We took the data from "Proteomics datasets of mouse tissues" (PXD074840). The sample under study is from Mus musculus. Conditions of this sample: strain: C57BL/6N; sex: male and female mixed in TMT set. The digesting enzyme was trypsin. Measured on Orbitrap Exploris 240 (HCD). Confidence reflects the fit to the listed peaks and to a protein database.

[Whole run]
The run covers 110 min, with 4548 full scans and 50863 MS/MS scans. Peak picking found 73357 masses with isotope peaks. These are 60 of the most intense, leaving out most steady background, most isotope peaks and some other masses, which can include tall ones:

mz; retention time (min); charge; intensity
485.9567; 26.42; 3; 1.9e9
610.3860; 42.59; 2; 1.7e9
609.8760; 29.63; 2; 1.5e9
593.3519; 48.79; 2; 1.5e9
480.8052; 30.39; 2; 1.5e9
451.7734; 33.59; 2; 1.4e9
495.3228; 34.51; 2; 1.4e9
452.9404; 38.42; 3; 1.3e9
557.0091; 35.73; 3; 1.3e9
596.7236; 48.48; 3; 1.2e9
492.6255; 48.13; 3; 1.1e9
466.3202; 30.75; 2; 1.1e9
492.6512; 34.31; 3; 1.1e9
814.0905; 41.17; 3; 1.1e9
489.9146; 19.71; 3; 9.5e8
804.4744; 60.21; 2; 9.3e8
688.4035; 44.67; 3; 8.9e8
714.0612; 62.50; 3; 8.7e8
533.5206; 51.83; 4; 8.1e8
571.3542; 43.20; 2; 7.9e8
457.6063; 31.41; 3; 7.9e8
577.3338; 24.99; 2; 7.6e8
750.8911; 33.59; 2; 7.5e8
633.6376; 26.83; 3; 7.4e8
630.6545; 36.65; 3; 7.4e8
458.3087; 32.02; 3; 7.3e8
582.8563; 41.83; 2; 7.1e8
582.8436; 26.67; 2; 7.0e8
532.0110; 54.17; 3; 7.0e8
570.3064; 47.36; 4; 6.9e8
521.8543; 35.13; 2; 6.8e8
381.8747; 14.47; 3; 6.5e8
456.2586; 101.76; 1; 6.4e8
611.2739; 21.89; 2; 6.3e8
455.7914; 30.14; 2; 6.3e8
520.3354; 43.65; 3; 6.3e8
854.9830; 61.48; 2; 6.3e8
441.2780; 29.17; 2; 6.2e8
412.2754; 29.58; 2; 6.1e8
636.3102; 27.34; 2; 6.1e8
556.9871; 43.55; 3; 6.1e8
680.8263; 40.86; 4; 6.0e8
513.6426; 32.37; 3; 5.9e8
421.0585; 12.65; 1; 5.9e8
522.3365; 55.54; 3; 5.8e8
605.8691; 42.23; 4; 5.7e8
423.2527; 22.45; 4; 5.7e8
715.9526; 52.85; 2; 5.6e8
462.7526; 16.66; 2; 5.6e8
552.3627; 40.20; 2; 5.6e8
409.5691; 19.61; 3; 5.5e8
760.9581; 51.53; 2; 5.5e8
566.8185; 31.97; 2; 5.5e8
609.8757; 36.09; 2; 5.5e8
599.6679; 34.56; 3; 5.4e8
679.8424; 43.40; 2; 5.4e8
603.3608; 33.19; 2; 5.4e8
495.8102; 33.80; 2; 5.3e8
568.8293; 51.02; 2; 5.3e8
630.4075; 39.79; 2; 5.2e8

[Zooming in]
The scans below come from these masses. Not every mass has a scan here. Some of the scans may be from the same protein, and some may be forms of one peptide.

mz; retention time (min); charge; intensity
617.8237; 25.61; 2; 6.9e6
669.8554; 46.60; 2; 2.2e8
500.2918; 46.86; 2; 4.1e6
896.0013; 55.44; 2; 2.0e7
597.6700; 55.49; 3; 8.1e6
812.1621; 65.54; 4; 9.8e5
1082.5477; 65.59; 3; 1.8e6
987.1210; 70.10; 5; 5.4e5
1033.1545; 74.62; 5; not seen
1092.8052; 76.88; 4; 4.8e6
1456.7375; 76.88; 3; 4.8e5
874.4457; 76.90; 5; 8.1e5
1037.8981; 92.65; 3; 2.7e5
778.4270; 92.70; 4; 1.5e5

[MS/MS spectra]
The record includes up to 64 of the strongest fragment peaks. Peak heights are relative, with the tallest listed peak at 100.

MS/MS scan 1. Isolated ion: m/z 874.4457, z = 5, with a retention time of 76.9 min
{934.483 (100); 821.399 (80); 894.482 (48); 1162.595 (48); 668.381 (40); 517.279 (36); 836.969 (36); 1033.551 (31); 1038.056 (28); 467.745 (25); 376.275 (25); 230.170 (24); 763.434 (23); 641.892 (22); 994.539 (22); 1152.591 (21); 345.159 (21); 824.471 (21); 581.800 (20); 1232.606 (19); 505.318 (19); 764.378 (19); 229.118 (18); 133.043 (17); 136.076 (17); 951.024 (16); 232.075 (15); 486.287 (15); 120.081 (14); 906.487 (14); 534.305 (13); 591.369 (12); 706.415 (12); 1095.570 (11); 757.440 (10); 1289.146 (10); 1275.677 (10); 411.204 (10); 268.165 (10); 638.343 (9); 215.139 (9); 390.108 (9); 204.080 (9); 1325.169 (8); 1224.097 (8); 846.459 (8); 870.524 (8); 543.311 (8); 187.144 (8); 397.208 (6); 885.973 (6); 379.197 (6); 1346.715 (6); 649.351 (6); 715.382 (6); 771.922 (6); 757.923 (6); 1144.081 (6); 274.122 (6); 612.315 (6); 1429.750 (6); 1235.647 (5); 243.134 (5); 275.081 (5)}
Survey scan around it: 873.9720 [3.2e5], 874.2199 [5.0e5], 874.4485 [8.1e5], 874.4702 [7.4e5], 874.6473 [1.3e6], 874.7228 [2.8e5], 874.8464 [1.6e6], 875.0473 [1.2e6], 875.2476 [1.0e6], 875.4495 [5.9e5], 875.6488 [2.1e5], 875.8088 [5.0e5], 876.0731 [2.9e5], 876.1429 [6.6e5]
Matched peaks: y1 376.28 | y2 505.32 | y3 668.38 | y5 824.47 | y6++ 591.37 | y7++ 641.89 | y8++ 706.42 | y9++ 763.43 | y10++ 836.97 | y11++ 894.48 | y12++ 951.02 | y13++ 994.54 | y14++ 1038.06 | y15++ 1095.57 | y16++ 1152.59 | y17++ 1232.61 | y18++ 1289.15 | b3 486.29 | b4 649.35 | b5 764.38 | b6 821.40 | b7 934.48 | b8 1033.55 | b9 1162.60 | b10 1275.68 | b11 1346.72 | y11-NH3++ 885.97 | y16-NH3++ 1144.08 | y17-NH3++ 1224.10 | b12-H2O 1429.75 | a7 906.49 | TI-CO internal 187.14 | C(cam)A-CO internal 204.08 | TI internal 215.14 | VE internal 229.12 | C(cam)A internal 232.08 | EL internal 243.13 | IC(cam) internal 274.12 | C(cam)N internal 275.08 | IC(cam)A internal 345.16 | C(cam)ND internal 390.11 | Imm-F 120.08 | Imm-C(cam) 133.04 | Imm-Y 136.08 | whole tag 230.17
First choice: (tmt)-AGQYDGLVELATIC(cam)ALC(cam)NDSSLDFNETK(tmt)GVYEK(tmt), high

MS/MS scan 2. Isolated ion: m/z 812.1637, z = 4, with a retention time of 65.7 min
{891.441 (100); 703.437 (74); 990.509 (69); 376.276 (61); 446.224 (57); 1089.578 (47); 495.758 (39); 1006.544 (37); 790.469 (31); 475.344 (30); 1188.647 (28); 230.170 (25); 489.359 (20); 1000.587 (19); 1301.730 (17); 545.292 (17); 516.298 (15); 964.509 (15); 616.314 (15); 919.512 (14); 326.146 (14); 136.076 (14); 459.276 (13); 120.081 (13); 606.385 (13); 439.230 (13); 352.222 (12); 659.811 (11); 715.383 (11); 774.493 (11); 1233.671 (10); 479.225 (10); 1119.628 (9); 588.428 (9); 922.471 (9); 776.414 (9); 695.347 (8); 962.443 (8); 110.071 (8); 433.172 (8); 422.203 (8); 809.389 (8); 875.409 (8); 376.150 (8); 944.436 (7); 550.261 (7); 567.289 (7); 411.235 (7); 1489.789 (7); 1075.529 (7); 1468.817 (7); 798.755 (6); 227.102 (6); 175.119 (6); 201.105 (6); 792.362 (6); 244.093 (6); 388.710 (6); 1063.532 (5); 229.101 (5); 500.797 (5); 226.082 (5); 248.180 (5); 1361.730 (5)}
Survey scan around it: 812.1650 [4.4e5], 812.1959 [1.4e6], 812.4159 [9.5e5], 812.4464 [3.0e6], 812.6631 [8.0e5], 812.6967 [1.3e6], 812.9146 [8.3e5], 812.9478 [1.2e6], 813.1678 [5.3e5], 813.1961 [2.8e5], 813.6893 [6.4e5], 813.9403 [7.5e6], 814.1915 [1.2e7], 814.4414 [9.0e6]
Matched peaks: y1 376.28 | y2 489.36 | y3 588.43 | y5 774.49 | y7 1000.59 | y7++ 500.80 | y16++ 964.51 | b4 616.31 | b5 715.38 | b6 875.41 | b7 962.44 | b8 1075.53 | b7-H2O 944.44 | Imm-F 120.08 | Imm-Y 136.08 | whole tag 230.17
First choice: (tmt)-VDGDVC(cam)SLNEFSITGSTYAPEGEVLK(tmt), fairly high

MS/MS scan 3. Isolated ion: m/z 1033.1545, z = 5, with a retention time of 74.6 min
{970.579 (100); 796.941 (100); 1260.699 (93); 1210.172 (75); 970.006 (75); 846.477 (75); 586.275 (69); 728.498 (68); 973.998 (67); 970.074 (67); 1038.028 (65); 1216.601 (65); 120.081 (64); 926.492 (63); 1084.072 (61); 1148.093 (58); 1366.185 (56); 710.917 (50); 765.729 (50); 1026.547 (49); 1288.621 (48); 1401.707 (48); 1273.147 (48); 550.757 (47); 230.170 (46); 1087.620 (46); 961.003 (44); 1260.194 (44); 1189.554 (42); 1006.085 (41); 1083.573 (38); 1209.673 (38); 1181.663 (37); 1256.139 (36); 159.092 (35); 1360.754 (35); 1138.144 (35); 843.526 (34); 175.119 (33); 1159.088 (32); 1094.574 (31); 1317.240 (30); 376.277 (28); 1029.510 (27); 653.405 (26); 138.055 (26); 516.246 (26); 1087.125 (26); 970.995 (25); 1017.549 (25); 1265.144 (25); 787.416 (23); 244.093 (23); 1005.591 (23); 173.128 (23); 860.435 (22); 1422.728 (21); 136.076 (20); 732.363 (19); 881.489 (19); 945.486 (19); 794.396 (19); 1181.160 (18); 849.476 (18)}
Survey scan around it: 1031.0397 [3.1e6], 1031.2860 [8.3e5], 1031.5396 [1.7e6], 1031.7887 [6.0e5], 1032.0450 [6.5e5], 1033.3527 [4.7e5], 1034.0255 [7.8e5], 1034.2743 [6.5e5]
Matched peaks: y1 175.12 | y4 728.50 | y5 843.53 | y13++ 970.07 | y14++ 1005.59 | y15++ 1087.13 | y17++ 1181.16 | y18++ 1209.67 | y19++ 1260.19 | b5 849.48 | b7++ 653.41 | b8++ 710.92 | b10++ 796.94 | b11++ 846.48 | b12++ 926.49 | b13++ 970.01 | b14++ 1026.55 | b15++ 1083.57 | b16++ 1148.09 | b18++ 1265.14 | b13-H2O++ 961.00 | b14-H2O++ 1017.55 | b18-H2O++ 1256.14 | NE internal 244.09 | Imm-F 120.08 | Imm-Y 136.08 | whole tag 230.17 | y13++ iso1 970.58 | y14++ iso1 1006.09 | b15++ iso1 1084.07 | y15++ iso1 1087.62 | y17++ iso1 1181.66 | y18++ iso1 1210.17 | y19++ iso1 1260.70
First choice: (tmt)-MFIIDK(tmt)VDGDVC(cam)SLNEFSITGSTYAPEGEVLK(tmt)NDK(tmt)PVR as its M+1 isotope, fairly high

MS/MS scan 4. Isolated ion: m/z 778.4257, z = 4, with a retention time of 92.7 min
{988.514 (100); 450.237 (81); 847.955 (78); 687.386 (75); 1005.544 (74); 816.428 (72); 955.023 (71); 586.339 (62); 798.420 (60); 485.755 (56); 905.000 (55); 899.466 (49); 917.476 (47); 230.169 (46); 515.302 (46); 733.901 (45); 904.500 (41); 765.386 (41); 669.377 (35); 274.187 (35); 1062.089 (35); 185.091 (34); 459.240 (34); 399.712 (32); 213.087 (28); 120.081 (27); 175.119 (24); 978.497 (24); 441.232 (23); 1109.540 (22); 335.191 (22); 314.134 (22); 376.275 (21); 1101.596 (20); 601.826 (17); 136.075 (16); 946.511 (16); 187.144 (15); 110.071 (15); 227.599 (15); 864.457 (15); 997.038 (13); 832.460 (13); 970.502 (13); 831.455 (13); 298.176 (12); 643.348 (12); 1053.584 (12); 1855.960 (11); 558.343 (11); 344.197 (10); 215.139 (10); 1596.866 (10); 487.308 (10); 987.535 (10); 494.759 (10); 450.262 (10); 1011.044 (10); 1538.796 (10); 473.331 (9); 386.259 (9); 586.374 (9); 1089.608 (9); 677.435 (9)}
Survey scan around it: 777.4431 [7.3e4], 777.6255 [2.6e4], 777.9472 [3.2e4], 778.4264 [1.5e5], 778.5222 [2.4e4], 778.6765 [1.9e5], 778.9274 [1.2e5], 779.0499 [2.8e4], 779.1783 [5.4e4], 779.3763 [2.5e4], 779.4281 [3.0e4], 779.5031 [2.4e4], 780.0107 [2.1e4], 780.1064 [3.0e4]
Matched peaks: y1 175.12 | y2 274.19 | y6 765.39 | y7 864.46 | y8 978.50 | y9 1109.54 | y10++ 733.90 | y11++ 798.42 | y12++ 847.96 | y13++ 904.50 | y14++ 955.02 | y15++ 1005.54 | y16++ 1062.09 | b2 386.26 | b3 515.30 | b4 586.34 | b5 687.39 | b6 816.43 | b7 917.48 | b8 988.51 | b9 1101.60 | y14-NH3++ 946.51 | y15-NH3++ 997.04 | y16-NH3++ 1053.58 | b5-H2O 669.38 | b7-H2O 899.47 | b8-H2O 970.50 | a3 487.31 | a4 558.34 | LT-CO internal 187.14 | LT internal 215.14 | VEK(tmt) internal 586.37 | Imm-F 120.08 | whole tag 230.17 | y13++ iso1 905.00
First choice: (tmt)-VGEATETALTTLVEK(tmt)MNVFNTEVR, high

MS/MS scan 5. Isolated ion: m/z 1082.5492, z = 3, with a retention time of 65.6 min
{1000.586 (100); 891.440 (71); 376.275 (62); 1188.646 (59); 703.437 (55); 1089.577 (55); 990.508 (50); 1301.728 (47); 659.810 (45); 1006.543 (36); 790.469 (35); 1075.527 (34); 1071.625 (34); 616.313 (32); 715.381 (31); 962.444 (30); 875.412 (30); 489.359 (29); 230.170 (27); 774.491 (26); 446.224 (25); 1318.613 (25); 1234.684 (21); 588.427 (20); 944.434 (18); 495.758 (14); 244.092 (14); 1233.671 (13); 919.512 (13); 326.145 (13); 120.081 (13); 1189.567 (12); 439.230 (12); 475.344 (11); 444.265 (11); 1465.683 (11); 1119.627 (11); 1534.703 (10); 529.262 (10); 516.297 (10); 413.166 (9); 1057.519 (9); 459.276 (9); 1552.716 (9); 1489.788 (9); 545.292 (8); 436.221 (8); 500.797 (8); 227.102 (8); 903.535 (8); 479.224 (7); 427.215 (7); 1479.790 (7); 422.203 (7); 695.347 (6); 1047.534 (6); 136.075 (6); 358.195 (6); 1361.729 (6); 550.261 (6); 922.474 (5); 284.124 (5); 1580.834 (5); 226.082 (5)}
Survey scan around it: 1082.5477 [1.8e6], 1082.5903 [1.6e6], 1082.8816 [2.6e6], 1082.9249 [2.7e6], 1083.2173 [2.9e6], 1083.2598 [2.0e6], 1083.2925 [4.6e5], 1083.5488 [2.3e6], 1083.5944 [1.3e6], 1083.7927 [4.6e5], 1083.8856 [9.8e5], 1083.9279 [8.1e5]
Same neutral mass as scan 2, in a different charge state and at about the same time. Shared peaks include that scan's b7, b8, y1, y2, y3, y5, y7 and y7++.
Matched peaks: y1 376.28 | y2 489.36 | y3 588.43 | y5 774.49 | y6 903.54 | y7 1000.59 | y7++ 500.80 | y8 1071.63 | y9 1234.68 | y12 1479.79 | y13 1580.83 | b2 444.27 | b4 616.31 | b5 715.38 | b6 875.41 | b7 962.44 | b8 1075.53 | b9 1189.57 | b10 1318.61 | b11 1465.68 | b12 1552.72 | b7-H2O 944.43 | b8-H2O 1057.52 | b12-H2O 1534.70 | a8 1047.53 | NE-H2O internal 226.08 | PE internal 227.10 | NE internal 244.09 | PEG internal 284.12 | PEGE internal 413.17 | Imm-F 120.08 | Imm-Y 136.08 | whole tag 230.17
First choice: (tmt)-VDGDVC(cam)SLNEFSITGSTYAPEGEVLK(tmt), high

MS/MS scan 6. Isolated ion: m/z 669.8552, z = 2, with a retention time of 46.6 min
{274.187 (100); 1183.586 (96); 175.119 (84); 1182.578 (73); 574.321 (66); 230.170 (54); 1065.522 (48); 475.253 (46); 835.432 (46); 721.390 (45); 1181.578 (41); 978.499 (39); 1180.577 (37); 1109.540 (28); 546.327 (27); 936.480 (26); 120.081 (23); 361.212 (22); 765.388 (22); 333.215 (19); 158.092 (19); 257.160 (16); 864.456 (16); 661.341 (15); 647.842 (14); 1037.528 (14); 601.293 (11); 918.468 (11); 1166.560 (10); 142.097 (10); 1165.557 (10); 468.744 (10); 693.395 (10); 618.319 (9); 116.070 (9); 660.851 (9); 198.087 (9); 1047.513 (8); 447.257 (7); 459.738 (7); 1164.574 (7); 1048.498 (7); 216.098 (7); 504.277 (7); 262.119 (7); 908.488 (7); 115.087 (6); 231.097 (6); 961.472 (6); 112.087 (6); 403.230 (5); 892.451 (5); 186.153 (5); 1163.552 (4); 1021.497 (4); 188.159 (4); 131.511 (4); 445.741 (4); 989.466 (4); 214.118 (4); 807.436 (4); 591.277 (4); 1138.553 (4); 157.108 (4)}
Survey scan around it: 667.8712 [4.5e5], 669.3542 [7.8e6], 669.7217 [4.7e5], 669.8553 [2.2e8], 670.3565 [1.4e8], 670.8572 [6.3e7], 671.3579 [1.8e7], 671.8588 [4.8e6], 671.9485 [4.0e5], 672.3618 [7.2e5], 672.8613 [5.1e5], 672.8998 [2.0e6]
Relative to scan 4, the neutral mass is about 1771.98 Da lighter. Recurring here: that scan's y1, y2, y6, y7 and y8.
Matched peaks: y1 175.12 | y2 274.19 | y3 403.23 | y4 504.28 | y5 618.32 | y6 765.39 | y7 864.46 | y8 978.50 | b1 361.21 | b2 475.25 | b3 574.32 | b4 721.39 | b5 835.43 | b6 936.48 | b7 1065.52 | y1-H2O 157.11 | y1-NH3 158.09 | y2-NH3 257.16 | y5-NH3 601.29 | y8-NH3 961.47 | b6-H2O 918.47 | b7-H2O 1047.51 | b7-NH3 1048.50 | a1 333.22 | a2 447.26 | a3 546.33 | a4 693.40 | a5 807.44 | a6 908.49 | a7 1037.53 | prec-H2O++ 660.85 | prec-NH3++ 661.34 | NT-H2O internal 198.09 | NV internal 214.12 | NT internal 216.10 | TE internal 231.10 | FN internal 262.12 | Imm-R-NH3 112.09 | Imm-F 120.08 | whole tag 230.17
First choice: (tmt)-MNVFNTEVR, high

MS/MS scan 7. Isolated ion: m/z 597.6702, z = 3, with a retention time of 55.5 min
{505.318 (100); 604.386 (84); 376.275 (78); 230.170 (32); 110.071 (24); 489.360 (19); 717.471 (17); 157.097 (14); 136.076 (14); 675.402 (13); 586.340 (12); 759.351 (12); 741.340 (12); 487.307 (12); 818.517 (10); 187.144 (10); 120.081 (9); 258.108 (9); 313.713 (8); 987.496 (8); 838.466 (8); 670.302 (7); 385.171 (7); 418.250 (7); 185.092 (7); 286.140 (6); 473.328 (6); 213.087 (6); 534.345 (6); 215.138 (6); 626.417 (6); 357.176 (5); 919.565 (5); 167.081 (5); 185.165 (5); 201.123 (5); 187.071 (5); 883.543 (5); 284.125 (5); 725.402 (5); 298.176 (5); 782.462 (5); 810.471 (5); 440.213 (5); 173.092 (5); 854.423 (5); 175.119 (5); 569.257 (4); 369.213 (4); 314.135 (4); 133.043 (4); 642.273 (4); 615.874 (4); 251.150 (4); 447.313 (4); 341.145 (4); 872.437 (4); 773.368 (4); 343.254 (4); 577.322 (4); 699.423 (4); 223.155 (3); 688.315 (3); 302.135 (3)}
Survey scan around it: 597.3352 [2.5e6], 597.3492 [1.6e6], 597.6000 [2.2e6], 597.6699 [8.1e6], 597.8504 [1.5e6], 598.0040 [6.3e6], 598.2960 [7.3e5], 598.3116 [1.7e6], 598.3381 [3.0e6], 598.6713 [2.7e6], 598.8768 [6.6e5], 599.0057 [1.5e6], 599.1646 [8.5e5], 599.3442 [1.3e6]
Matched peaks: y1 376.28 | y2 505.32 | y3 604.39 | y4 717.47 | y5 818.52 | y6 919.57 | b2 157.10 | b3 286.14 | b4 357.18 | b7 688.32 | b8 759.35 | b9 872.44 | y2-H2O 487.31 | b5-H2O 440.21 | b6-H2O 569.26 | b7-H2O 670.30 | b8-H2O 741.34 | b9-H2O 854.42 | AT internal 173.09 | GE internal 187.07 | LT-CO internal 187.14 | LT internal 215.14 | GEA internal 258.11 | EAT-H2O internal 284.13 | EAT internal 302.14 | whole tag 230.17
First choice: VGEATETALTTLVEK(tmt), high

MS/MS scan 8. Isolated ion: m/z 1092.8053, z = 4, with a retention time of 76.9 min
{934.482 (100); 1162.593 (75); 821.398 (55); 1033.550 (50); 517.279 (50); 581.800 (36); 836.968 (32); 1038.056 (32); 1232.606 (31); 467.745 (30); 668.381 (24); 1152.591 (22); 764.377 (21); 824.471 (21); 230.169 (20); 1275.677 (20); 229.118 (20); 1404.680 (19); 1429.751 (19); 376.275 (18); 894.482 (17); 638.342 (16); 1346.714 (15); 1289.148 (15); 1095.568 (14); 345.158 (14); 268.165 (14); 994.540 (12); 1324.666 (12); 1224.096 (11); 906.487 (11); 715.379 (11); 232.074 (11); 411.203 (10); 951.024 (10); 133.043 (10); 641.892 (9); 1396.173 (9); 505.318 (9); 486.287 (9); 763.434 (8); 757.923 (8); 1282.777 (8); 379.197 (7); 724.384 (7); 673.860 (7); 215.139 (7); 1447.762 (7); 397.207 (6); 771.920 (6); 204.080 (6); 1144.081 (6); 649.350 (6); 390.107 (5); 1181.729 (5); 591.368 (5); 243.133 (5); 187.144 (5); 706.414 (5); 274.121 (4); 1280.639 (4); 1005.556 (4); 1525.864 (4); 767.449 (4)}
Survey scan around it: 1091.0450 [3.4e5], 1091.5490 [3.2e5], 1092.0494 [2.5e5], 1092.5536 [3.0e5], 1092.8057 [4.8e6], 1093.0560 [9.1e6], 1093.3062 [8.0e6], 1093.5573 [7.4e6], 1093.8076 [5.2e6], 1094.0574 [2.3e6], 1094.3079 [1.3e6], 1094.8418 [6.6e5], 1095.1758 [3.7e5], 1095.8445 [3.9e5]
Same neutral mass as scan 1, at another charge and at about the same time. Shared peaks include scan 1's y11++, y12++, y13++, y14++, y15++, y16++, y17++ and y18++.
Matched peaks: y1 376.28 | y2 505.32 | y3 668.38 | y4 767.45 | y5 824.47 | y6 1181.73 | y6++ 591.37 | y7 1282.78 | y7++ 641.89 | y8++ 706.41 | y9 1525.86 | y9++ 763.43 | y10++ 836.97 | y11++ 894.48 | y12++ 951.02 | y13++ 994.54 | y14++ 1038.06 | y15++ 1095.57 | y16++ 1152.59 | y17++ 1232.61 | y18++ 1289.15 | y19++ 1324.67 | y20++ 1404.68 | b3 486.29 | b4 649.35 | b5 764.38 | b6 821.40 | b7 934.48 | b8 1033.55 | b9 1162.59 | b10 1275.68 | b11 1346.71 | b12 1447.76 | y16-NH3++ 1144.08 | y17-NH3++ 1224.10 | y18-NH3++ 1280.64 | y20-NH3++ 1396.17 | b12-H2O 1429.75 | a7 906.49 | a8 1005.56 | TI-CO internal 187.14 | C(cam)A-CO internal 204.08 | TI internal 215.14 | VE internal 229.12 | C(cam)A internal 232.07 | EL internal 243.13 | IC(cam) internal 274.12 | IC(cam)A internal 345.16 | C(cam)ND internal 390.11 | Imm-C(cam) 133.04 | whole tag 230.17
First choice: (tmt)-AGQYDGLVELATIC(cam)ALC(cam)NDSSLDFNETK(tmt)GVYEK(tmt), high

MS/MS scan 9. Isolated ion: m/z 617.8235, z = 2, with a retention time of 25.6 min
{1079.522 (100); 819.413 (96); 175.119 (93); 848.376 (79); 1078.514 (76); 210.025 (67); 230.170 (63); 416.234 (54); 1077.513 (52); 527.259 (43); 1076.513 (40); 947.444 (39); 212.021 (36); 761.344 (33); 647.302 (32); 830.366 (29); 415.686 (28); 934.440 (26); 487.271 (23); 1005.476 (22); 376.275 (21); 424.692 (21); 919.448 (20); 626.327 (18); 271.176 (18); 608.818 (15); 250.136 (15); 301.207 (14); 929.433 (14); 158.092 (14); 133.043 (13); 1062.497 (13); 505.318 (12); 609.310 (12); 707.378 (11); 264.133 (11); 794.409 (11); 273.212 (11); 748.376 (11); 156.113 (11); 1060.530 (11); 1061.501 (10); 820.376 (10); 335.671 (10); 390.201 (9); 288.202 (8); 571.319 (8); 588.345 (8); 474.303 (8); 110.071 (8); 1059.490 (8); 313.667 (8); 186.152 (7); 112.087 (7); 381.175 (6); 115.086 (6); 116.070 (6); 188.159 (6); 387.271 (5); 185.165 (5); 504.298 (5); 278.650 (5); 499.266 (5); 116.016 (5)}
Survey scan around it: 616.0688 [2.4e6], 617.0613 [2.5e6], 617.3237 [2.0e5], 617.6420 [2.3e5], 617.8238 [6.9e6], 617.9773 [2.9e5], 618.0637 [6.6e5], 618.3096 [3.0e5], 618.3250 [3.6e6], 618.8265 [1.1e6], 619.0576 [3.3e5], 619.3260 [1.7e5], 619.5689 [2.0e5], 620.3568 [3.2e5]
Matched peaks: y1 175.12 | y2 288.20 | y3 387.27 | y4 474.30 | y5 588.35 | y6 748.38 | y7 819.41 | y8 934.44 | b1 301.21 | b2 416.23 | b3 487.27 | b4 647.30 | b5 761.34 | b6 848.38 | b7 947.44 | b8 1060.53 | y1-NH3 158.09 | y2-NH3 271.18 | y5-NH3 571.32 | b6-H2O 830.37 | b7-H2O 929.43 | a1 273.21 | a6 820.38 | a7 919.45 | prec-H2O++ 608.82 | prec-NH3++ 609.31 | Imm-R-NH3 112.09 | Imm-C(cam) 133.04 | whole tag 230.17
First choice: (tmt)-AN(deam)AC(cam)NSVIR, high

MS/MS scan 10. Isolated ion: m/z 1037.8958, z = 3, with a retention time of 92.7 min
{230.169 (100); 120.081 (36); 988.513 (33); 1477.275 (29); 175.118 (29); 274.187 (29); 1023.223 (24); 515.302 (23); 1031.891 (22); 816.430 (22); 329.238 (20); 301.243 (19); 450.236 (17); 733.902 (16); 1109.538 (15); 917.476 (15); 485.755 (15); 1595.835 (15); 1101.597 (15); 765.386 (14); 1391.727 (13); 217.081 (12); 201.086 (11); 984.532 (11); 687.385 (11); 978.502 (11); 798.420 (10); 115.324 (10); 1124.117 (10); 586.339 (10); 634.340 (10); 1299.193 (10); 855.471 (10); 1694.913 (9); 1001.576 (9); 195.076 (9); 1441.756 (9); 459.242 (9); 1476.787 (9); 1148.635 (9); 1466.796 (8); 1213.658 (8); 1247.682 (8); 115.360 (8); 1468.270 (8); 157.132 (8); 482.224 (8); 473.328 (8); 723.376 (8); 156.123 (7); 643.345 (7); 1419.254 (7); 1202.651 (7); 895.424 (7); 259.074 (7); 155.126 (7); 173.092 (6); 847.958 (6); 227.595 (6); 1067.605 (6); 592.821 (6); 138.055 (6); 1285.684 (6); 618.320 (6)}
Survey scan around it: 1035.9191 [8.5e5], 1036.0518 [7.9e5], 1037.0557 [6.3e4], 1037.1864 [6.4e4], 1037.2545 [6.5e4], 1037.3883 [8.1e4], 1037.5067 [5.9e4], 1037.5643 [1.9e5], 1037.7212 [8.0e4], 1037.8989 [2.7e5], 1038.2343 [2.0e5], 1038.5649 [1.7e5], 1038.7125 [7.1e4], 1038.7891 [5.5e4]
Matched peaks: y1 175.12 | y2 274.19 | y5 618.32 | y6 765.39 | y8 978.50 | y9 1109.54 | y10 1466.80 | y10++ 733.90 | y11 1595.84 | y11++ 798.42 | y12 1694.91 | y12++ 847.96 | y23++ 1391.73 | b1 329.24 | b3 515.30 | b4 586.34 | b5 687.39 | b6 816.43 | b7 917.48 | b8 988.51 | b9 1101.60 | b10 1202.65 | b15++ 1001.58 | b17++ 1124.12 | b22++ 1419.25 | b11-H2O 1285.68 | a1 301.24 | prec-NH3+++ 1031.89 | AT internal 173.09 | EA internal 201.09 | Imm-F 120.08 | whole tag 230.17
First choice: (tmt)-VGEATETALTTLVEK(tmt)MNVFNTEVR as its M+1 isotope, high

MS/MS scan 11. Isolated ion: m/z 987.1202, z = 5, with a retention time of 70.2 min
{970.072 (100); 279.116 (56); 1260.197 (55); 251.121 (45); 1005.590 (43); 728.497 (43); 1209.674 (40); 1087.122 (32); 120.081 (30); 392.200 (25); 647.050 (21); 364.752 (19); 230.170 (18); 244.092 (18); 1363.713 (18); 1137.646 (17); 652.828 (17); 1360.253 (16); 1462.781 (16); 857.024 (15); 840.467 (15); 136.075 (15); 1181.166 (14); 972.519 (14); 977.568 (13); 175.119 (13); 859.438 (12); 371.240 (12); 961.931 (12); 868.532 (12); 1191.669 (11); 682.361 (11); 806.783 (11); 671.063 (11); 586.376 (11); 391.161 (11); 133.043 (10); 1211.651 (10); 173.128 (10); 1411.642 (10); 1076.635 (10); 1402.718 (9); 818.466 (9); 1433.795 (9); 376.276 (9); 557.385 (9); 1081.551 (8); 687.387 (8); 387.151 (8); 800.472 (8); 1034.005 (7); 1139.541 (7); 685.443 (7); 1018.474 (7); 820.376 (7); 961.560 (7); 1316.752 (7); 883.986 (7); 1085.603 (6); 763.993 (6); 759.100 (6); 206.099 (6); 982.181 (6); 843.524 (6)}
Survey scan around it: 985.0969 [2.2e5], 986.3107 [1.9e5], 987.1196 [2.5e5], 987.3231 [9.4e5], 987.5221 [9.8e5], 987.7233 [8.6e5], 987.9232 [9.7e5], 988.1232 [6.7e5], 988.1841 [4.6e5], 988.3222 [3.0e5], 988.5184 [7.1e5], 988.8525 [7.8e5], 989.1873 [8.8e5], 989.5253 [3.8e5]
Matched peaks: y1 175.12 | y3 371.24 | y4 728.50 | y4++ 364.75 | y5 843.52 | y9++ 763.99 | y11++ 857.02 | y13++ 970.07 | y13+++ 647.05 | y14++ 1005.59 | y15++ 1087.12 | y16++ 1137.65 | y17++ 1181.17 | y18++ 1209.67 | y18+++ 806.78 | y19++ 1260.20 | y19+++ 840.47 | y21++ 1360.25 | y22++ 1433.80 | b2 279.12 | b3 392.20 | b6 977.57 | b7 1076.64 | b8 1191.67 | b10 1363.71 | b10++ 682.36 | b11 1462.78 | y13-NH3++ 961.56 | a2 251.12 | NE internal 244.09 | VDGD internal 387.15 | NEF internal 391.16 | IDK(tmt) internal 586.38 | IDK(tmt)V internal 685.44 | DK(tmt)VD internal 687.39 | Imm-F 120.08 | Imm-C(cam) 133.04 | Imm-Y 136.08 | whole tag 230.17
First choice: MFIIDK(tmt)VDGDVC(cam)SLNEFSITGSTYAPEGEVLK(tmt)NDK(tmt)PVR, high

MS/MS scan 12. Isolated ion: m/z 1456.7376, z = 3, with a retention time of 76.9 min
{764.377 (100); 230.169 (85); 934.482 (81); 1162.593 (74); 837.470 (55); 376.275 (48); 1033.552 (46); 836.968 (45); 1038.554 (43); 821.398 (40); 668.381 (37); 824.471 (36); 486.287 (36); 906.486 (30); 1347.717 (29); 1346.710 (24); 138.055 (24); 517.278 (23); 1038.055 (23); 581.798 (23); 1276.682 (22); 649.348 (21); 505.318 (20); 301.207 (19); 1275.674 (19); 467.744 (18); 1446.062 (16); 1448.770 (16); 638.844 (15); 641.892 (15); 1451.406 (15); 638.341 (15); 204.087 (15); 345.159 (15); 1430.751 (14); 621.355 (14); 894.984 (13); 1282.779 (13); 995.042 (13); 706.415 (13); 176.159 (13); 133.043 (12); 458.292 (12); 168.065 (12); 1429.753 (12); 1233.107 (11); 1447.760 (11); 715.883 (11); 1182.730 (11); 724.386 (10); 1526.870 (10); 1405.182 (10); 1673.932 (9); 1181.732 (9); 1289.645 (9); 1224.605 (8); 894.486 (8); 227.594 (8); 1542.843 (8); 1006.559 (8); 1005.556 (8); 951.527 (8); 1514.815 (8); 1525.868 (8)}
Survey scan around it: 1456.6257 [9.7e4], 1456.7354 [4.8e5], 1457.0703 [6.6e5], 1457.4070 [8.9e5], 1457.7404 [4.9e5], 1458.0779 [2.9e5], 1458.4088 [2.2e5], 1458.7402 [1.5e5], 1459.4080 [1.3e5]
The same neutral mass as scan 8, in a different charge state and at about the same time. Shared peaks include that scan's y6, y7, y7++, y8++, y9, y10++, y11++ and y14++.
Matched peaks: y1 376.28 | y2 505.32 | y3 668.38 | y5 824.47 | y6 1181.73 | y7 1282.78 | y7++ 641.89 | y8++ 706.42 | y9 1525.87 | y10++ 836.97 | y11++ 894.49 | y14++ 1038.06 | b1 301.21 | b3 486.29 | b4 649.35 | b5 764.38 | b6 821.40 | b7 934.48 | b8 1033.55 | b9 1162.59 | b10 1275.67 | b11 1346.71 | b12 1447.76 | b12-H2O 1429.75 | b13-H2O 1542.84 | a3 458.29 | a4 621.36 | a7 906.49 | a8 1005.56 | IC(cam)A internal 345.16 | Imm-C(cam) 133.04 | whole tag 230.17 | y10++ iso1 837.47 | y11++ iso1 894.98 | a8 iso1 1006.56 | y14++ iso1 1038.55 | y6 iso1 1182.73 | b10 iso1 1276.68 | b11 iso1 1347.72 | b12-H2O iso1 1430.75 | b12 iso1 1448.77 | y9 iso1 1526.87
First choice: (tmt)-AGQYDGLVELATIC(cam)ALC(cam)NDSSLDFNETK(tmt)GVYEK(tmt), high

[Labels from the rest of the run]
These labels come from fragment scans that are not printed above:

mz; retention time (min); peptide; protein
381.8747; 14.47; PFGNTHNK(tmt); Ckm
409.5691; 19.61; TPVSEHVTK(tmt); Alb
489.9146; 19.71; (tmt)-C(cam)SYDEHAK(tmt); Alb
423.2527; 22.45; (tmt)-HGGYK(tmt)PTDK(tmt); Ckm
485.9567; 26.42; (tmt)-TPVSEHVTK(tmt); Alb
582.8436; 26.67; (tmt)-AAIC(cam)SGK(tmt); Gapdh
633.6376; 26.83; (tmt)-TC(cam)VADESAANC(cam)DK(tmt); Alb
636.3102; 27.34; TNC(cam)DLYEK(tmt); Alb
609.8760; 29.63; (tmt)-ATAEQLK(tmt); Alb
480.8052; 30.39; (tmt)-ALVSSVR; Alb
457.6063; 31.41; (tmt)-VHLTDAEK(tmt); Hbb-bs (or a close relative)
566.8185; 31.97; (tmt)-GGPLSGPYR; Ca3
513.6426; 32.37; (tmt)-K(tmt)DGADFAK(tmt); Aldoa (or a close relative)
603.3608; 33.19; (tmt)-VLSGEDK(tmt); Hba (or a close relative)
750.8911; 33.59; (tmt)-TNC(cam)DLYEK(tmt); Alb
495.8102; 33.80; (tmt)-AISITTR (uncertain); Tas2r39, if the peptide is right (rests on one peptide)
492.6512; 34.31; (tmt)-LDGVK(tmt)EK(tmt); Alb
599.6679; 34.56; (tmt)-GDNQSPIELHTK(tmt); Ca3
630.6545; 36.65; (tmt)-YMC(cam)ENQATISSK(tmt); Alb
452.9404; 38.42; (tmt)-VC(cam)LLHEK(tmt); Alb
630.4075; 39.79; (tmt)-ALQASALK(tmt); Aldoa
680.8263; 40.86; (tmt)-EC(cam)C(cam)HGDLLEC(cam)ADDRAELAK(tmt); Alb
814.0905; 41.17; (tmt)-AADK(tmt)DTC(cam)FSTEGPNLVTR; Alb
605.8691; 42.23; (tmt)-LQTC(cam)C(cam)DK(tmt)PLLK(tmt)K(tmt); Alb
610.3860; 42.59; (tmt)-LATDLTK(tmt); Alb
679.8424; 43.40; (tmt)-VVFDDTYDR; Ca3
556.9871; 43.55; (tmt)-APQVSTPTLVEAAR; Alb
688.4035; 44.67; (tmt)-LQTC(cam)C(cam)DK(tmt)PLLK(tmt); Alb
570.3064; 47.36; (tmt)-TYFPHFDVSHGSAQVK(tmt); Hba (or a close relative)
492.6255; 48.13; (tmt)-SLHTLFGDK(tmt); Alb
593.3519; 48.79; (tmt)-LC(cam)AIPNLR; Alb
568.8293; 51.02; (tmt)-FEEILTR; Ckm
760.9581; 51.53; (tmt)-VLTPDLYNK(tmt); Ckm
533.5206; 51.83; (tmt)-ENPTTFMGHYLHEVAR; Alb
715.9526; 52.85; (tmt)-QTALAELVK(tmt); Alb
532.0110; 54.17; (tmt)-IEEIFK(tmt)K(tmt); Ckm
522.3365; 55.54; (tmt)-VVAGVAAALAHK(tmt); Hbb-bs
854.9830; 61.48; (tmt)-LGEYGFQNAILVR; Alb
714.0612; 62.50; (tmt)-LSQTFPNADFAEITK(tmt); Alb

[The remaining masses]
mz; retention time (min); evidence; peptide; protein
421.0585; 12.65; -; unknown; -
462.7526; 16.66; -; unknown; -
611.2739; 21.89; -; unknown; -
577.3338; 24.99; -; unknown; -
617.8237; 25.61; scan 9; (tmt)-AN(deam)AC(cam)NSVIR; Atp2a1
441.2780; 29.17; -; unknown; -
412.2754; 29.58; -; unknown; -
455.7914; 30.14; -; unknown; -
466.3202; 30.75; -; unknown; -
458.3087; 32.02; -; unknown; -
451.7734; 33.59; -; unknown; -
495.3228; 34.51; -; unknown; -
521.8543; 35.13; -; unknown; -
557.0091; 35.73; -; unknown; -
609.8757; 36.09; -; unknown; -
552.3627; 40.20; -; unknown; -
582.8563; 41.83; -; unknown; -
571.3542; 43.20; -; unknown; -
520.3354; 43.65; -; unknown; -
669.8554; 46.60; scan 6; (tmt)-MNVFNTEVR; Atp2a1
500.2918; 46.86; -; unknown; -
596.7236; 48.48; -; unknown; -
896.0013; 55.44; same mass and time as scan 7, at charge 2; VGEATETALTTLVEK(tmt); Atp2a1
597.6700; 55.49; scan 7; VGEATETALTTLVEK(tmt); Atp2a1
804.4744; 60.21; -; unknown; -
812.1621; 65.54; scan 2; (tmt)-VDGDVC(cam)SLNEFSITGSTYAPEGEVLK(tmt); Atp2a1
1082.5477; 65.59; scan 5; (tmt)-VDGDVC(cam)SLNEFSITGSTYAPEGEVLK(tmt); Atp2a1
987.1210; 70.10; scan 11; MFIIDK(tmt)VDGDVC(cam)SLNEFSITGSTYAPEGEVLK(tmt)NDK(tmt)PVR; Atp2a1
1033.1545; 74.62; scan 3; (tmt)-MFIIDK(tmt)VDGDVC(cam)SLNEFSITGSTYAPEGEVLK(tmt)NDK(tmt)PVR as its M+1 isotope; Atp2a1
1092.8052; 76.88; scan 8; (tmt)-AGQYDGLVELATIC(cam)ALC(cam)NDSSLDFNETK(tmt)GVYEK(tmt); Atp2a1
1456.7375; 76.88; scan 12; (tmt)-AGQYDGLVELATIC(cam)ALC(cam)NDSSLDFNETK(tmt)GVYEK(tmt); Atp2a1
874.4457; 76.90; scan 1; (tmt)-AGQYDGLVELATIC(cam)ALC(cam)NDSSLDFNETK(tmt)GVYEK(tmt); Atp2a1
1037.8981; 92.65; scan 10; (tmt)-VGEATETALTTLVEK(tmt)MNVFNTEVR as its M+1 isotope; Atp2a1
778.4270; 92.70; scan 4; (tmt)-VGEATETALTTLVEK(tmt)MNVFNTEVR; Atp2a1
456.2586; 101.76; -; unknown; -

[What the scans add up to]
- Scans 1, 2, 3, 4, 5, 6, 7, 8, 9, 10, 11 and 12: 7 peptides of Sarcoplasmic/endoplasmic reticulum calcium ATPase 1 (Atp2a1, Q8R429). These scans cover residues 366-460 and 468-476 of its 994 residues.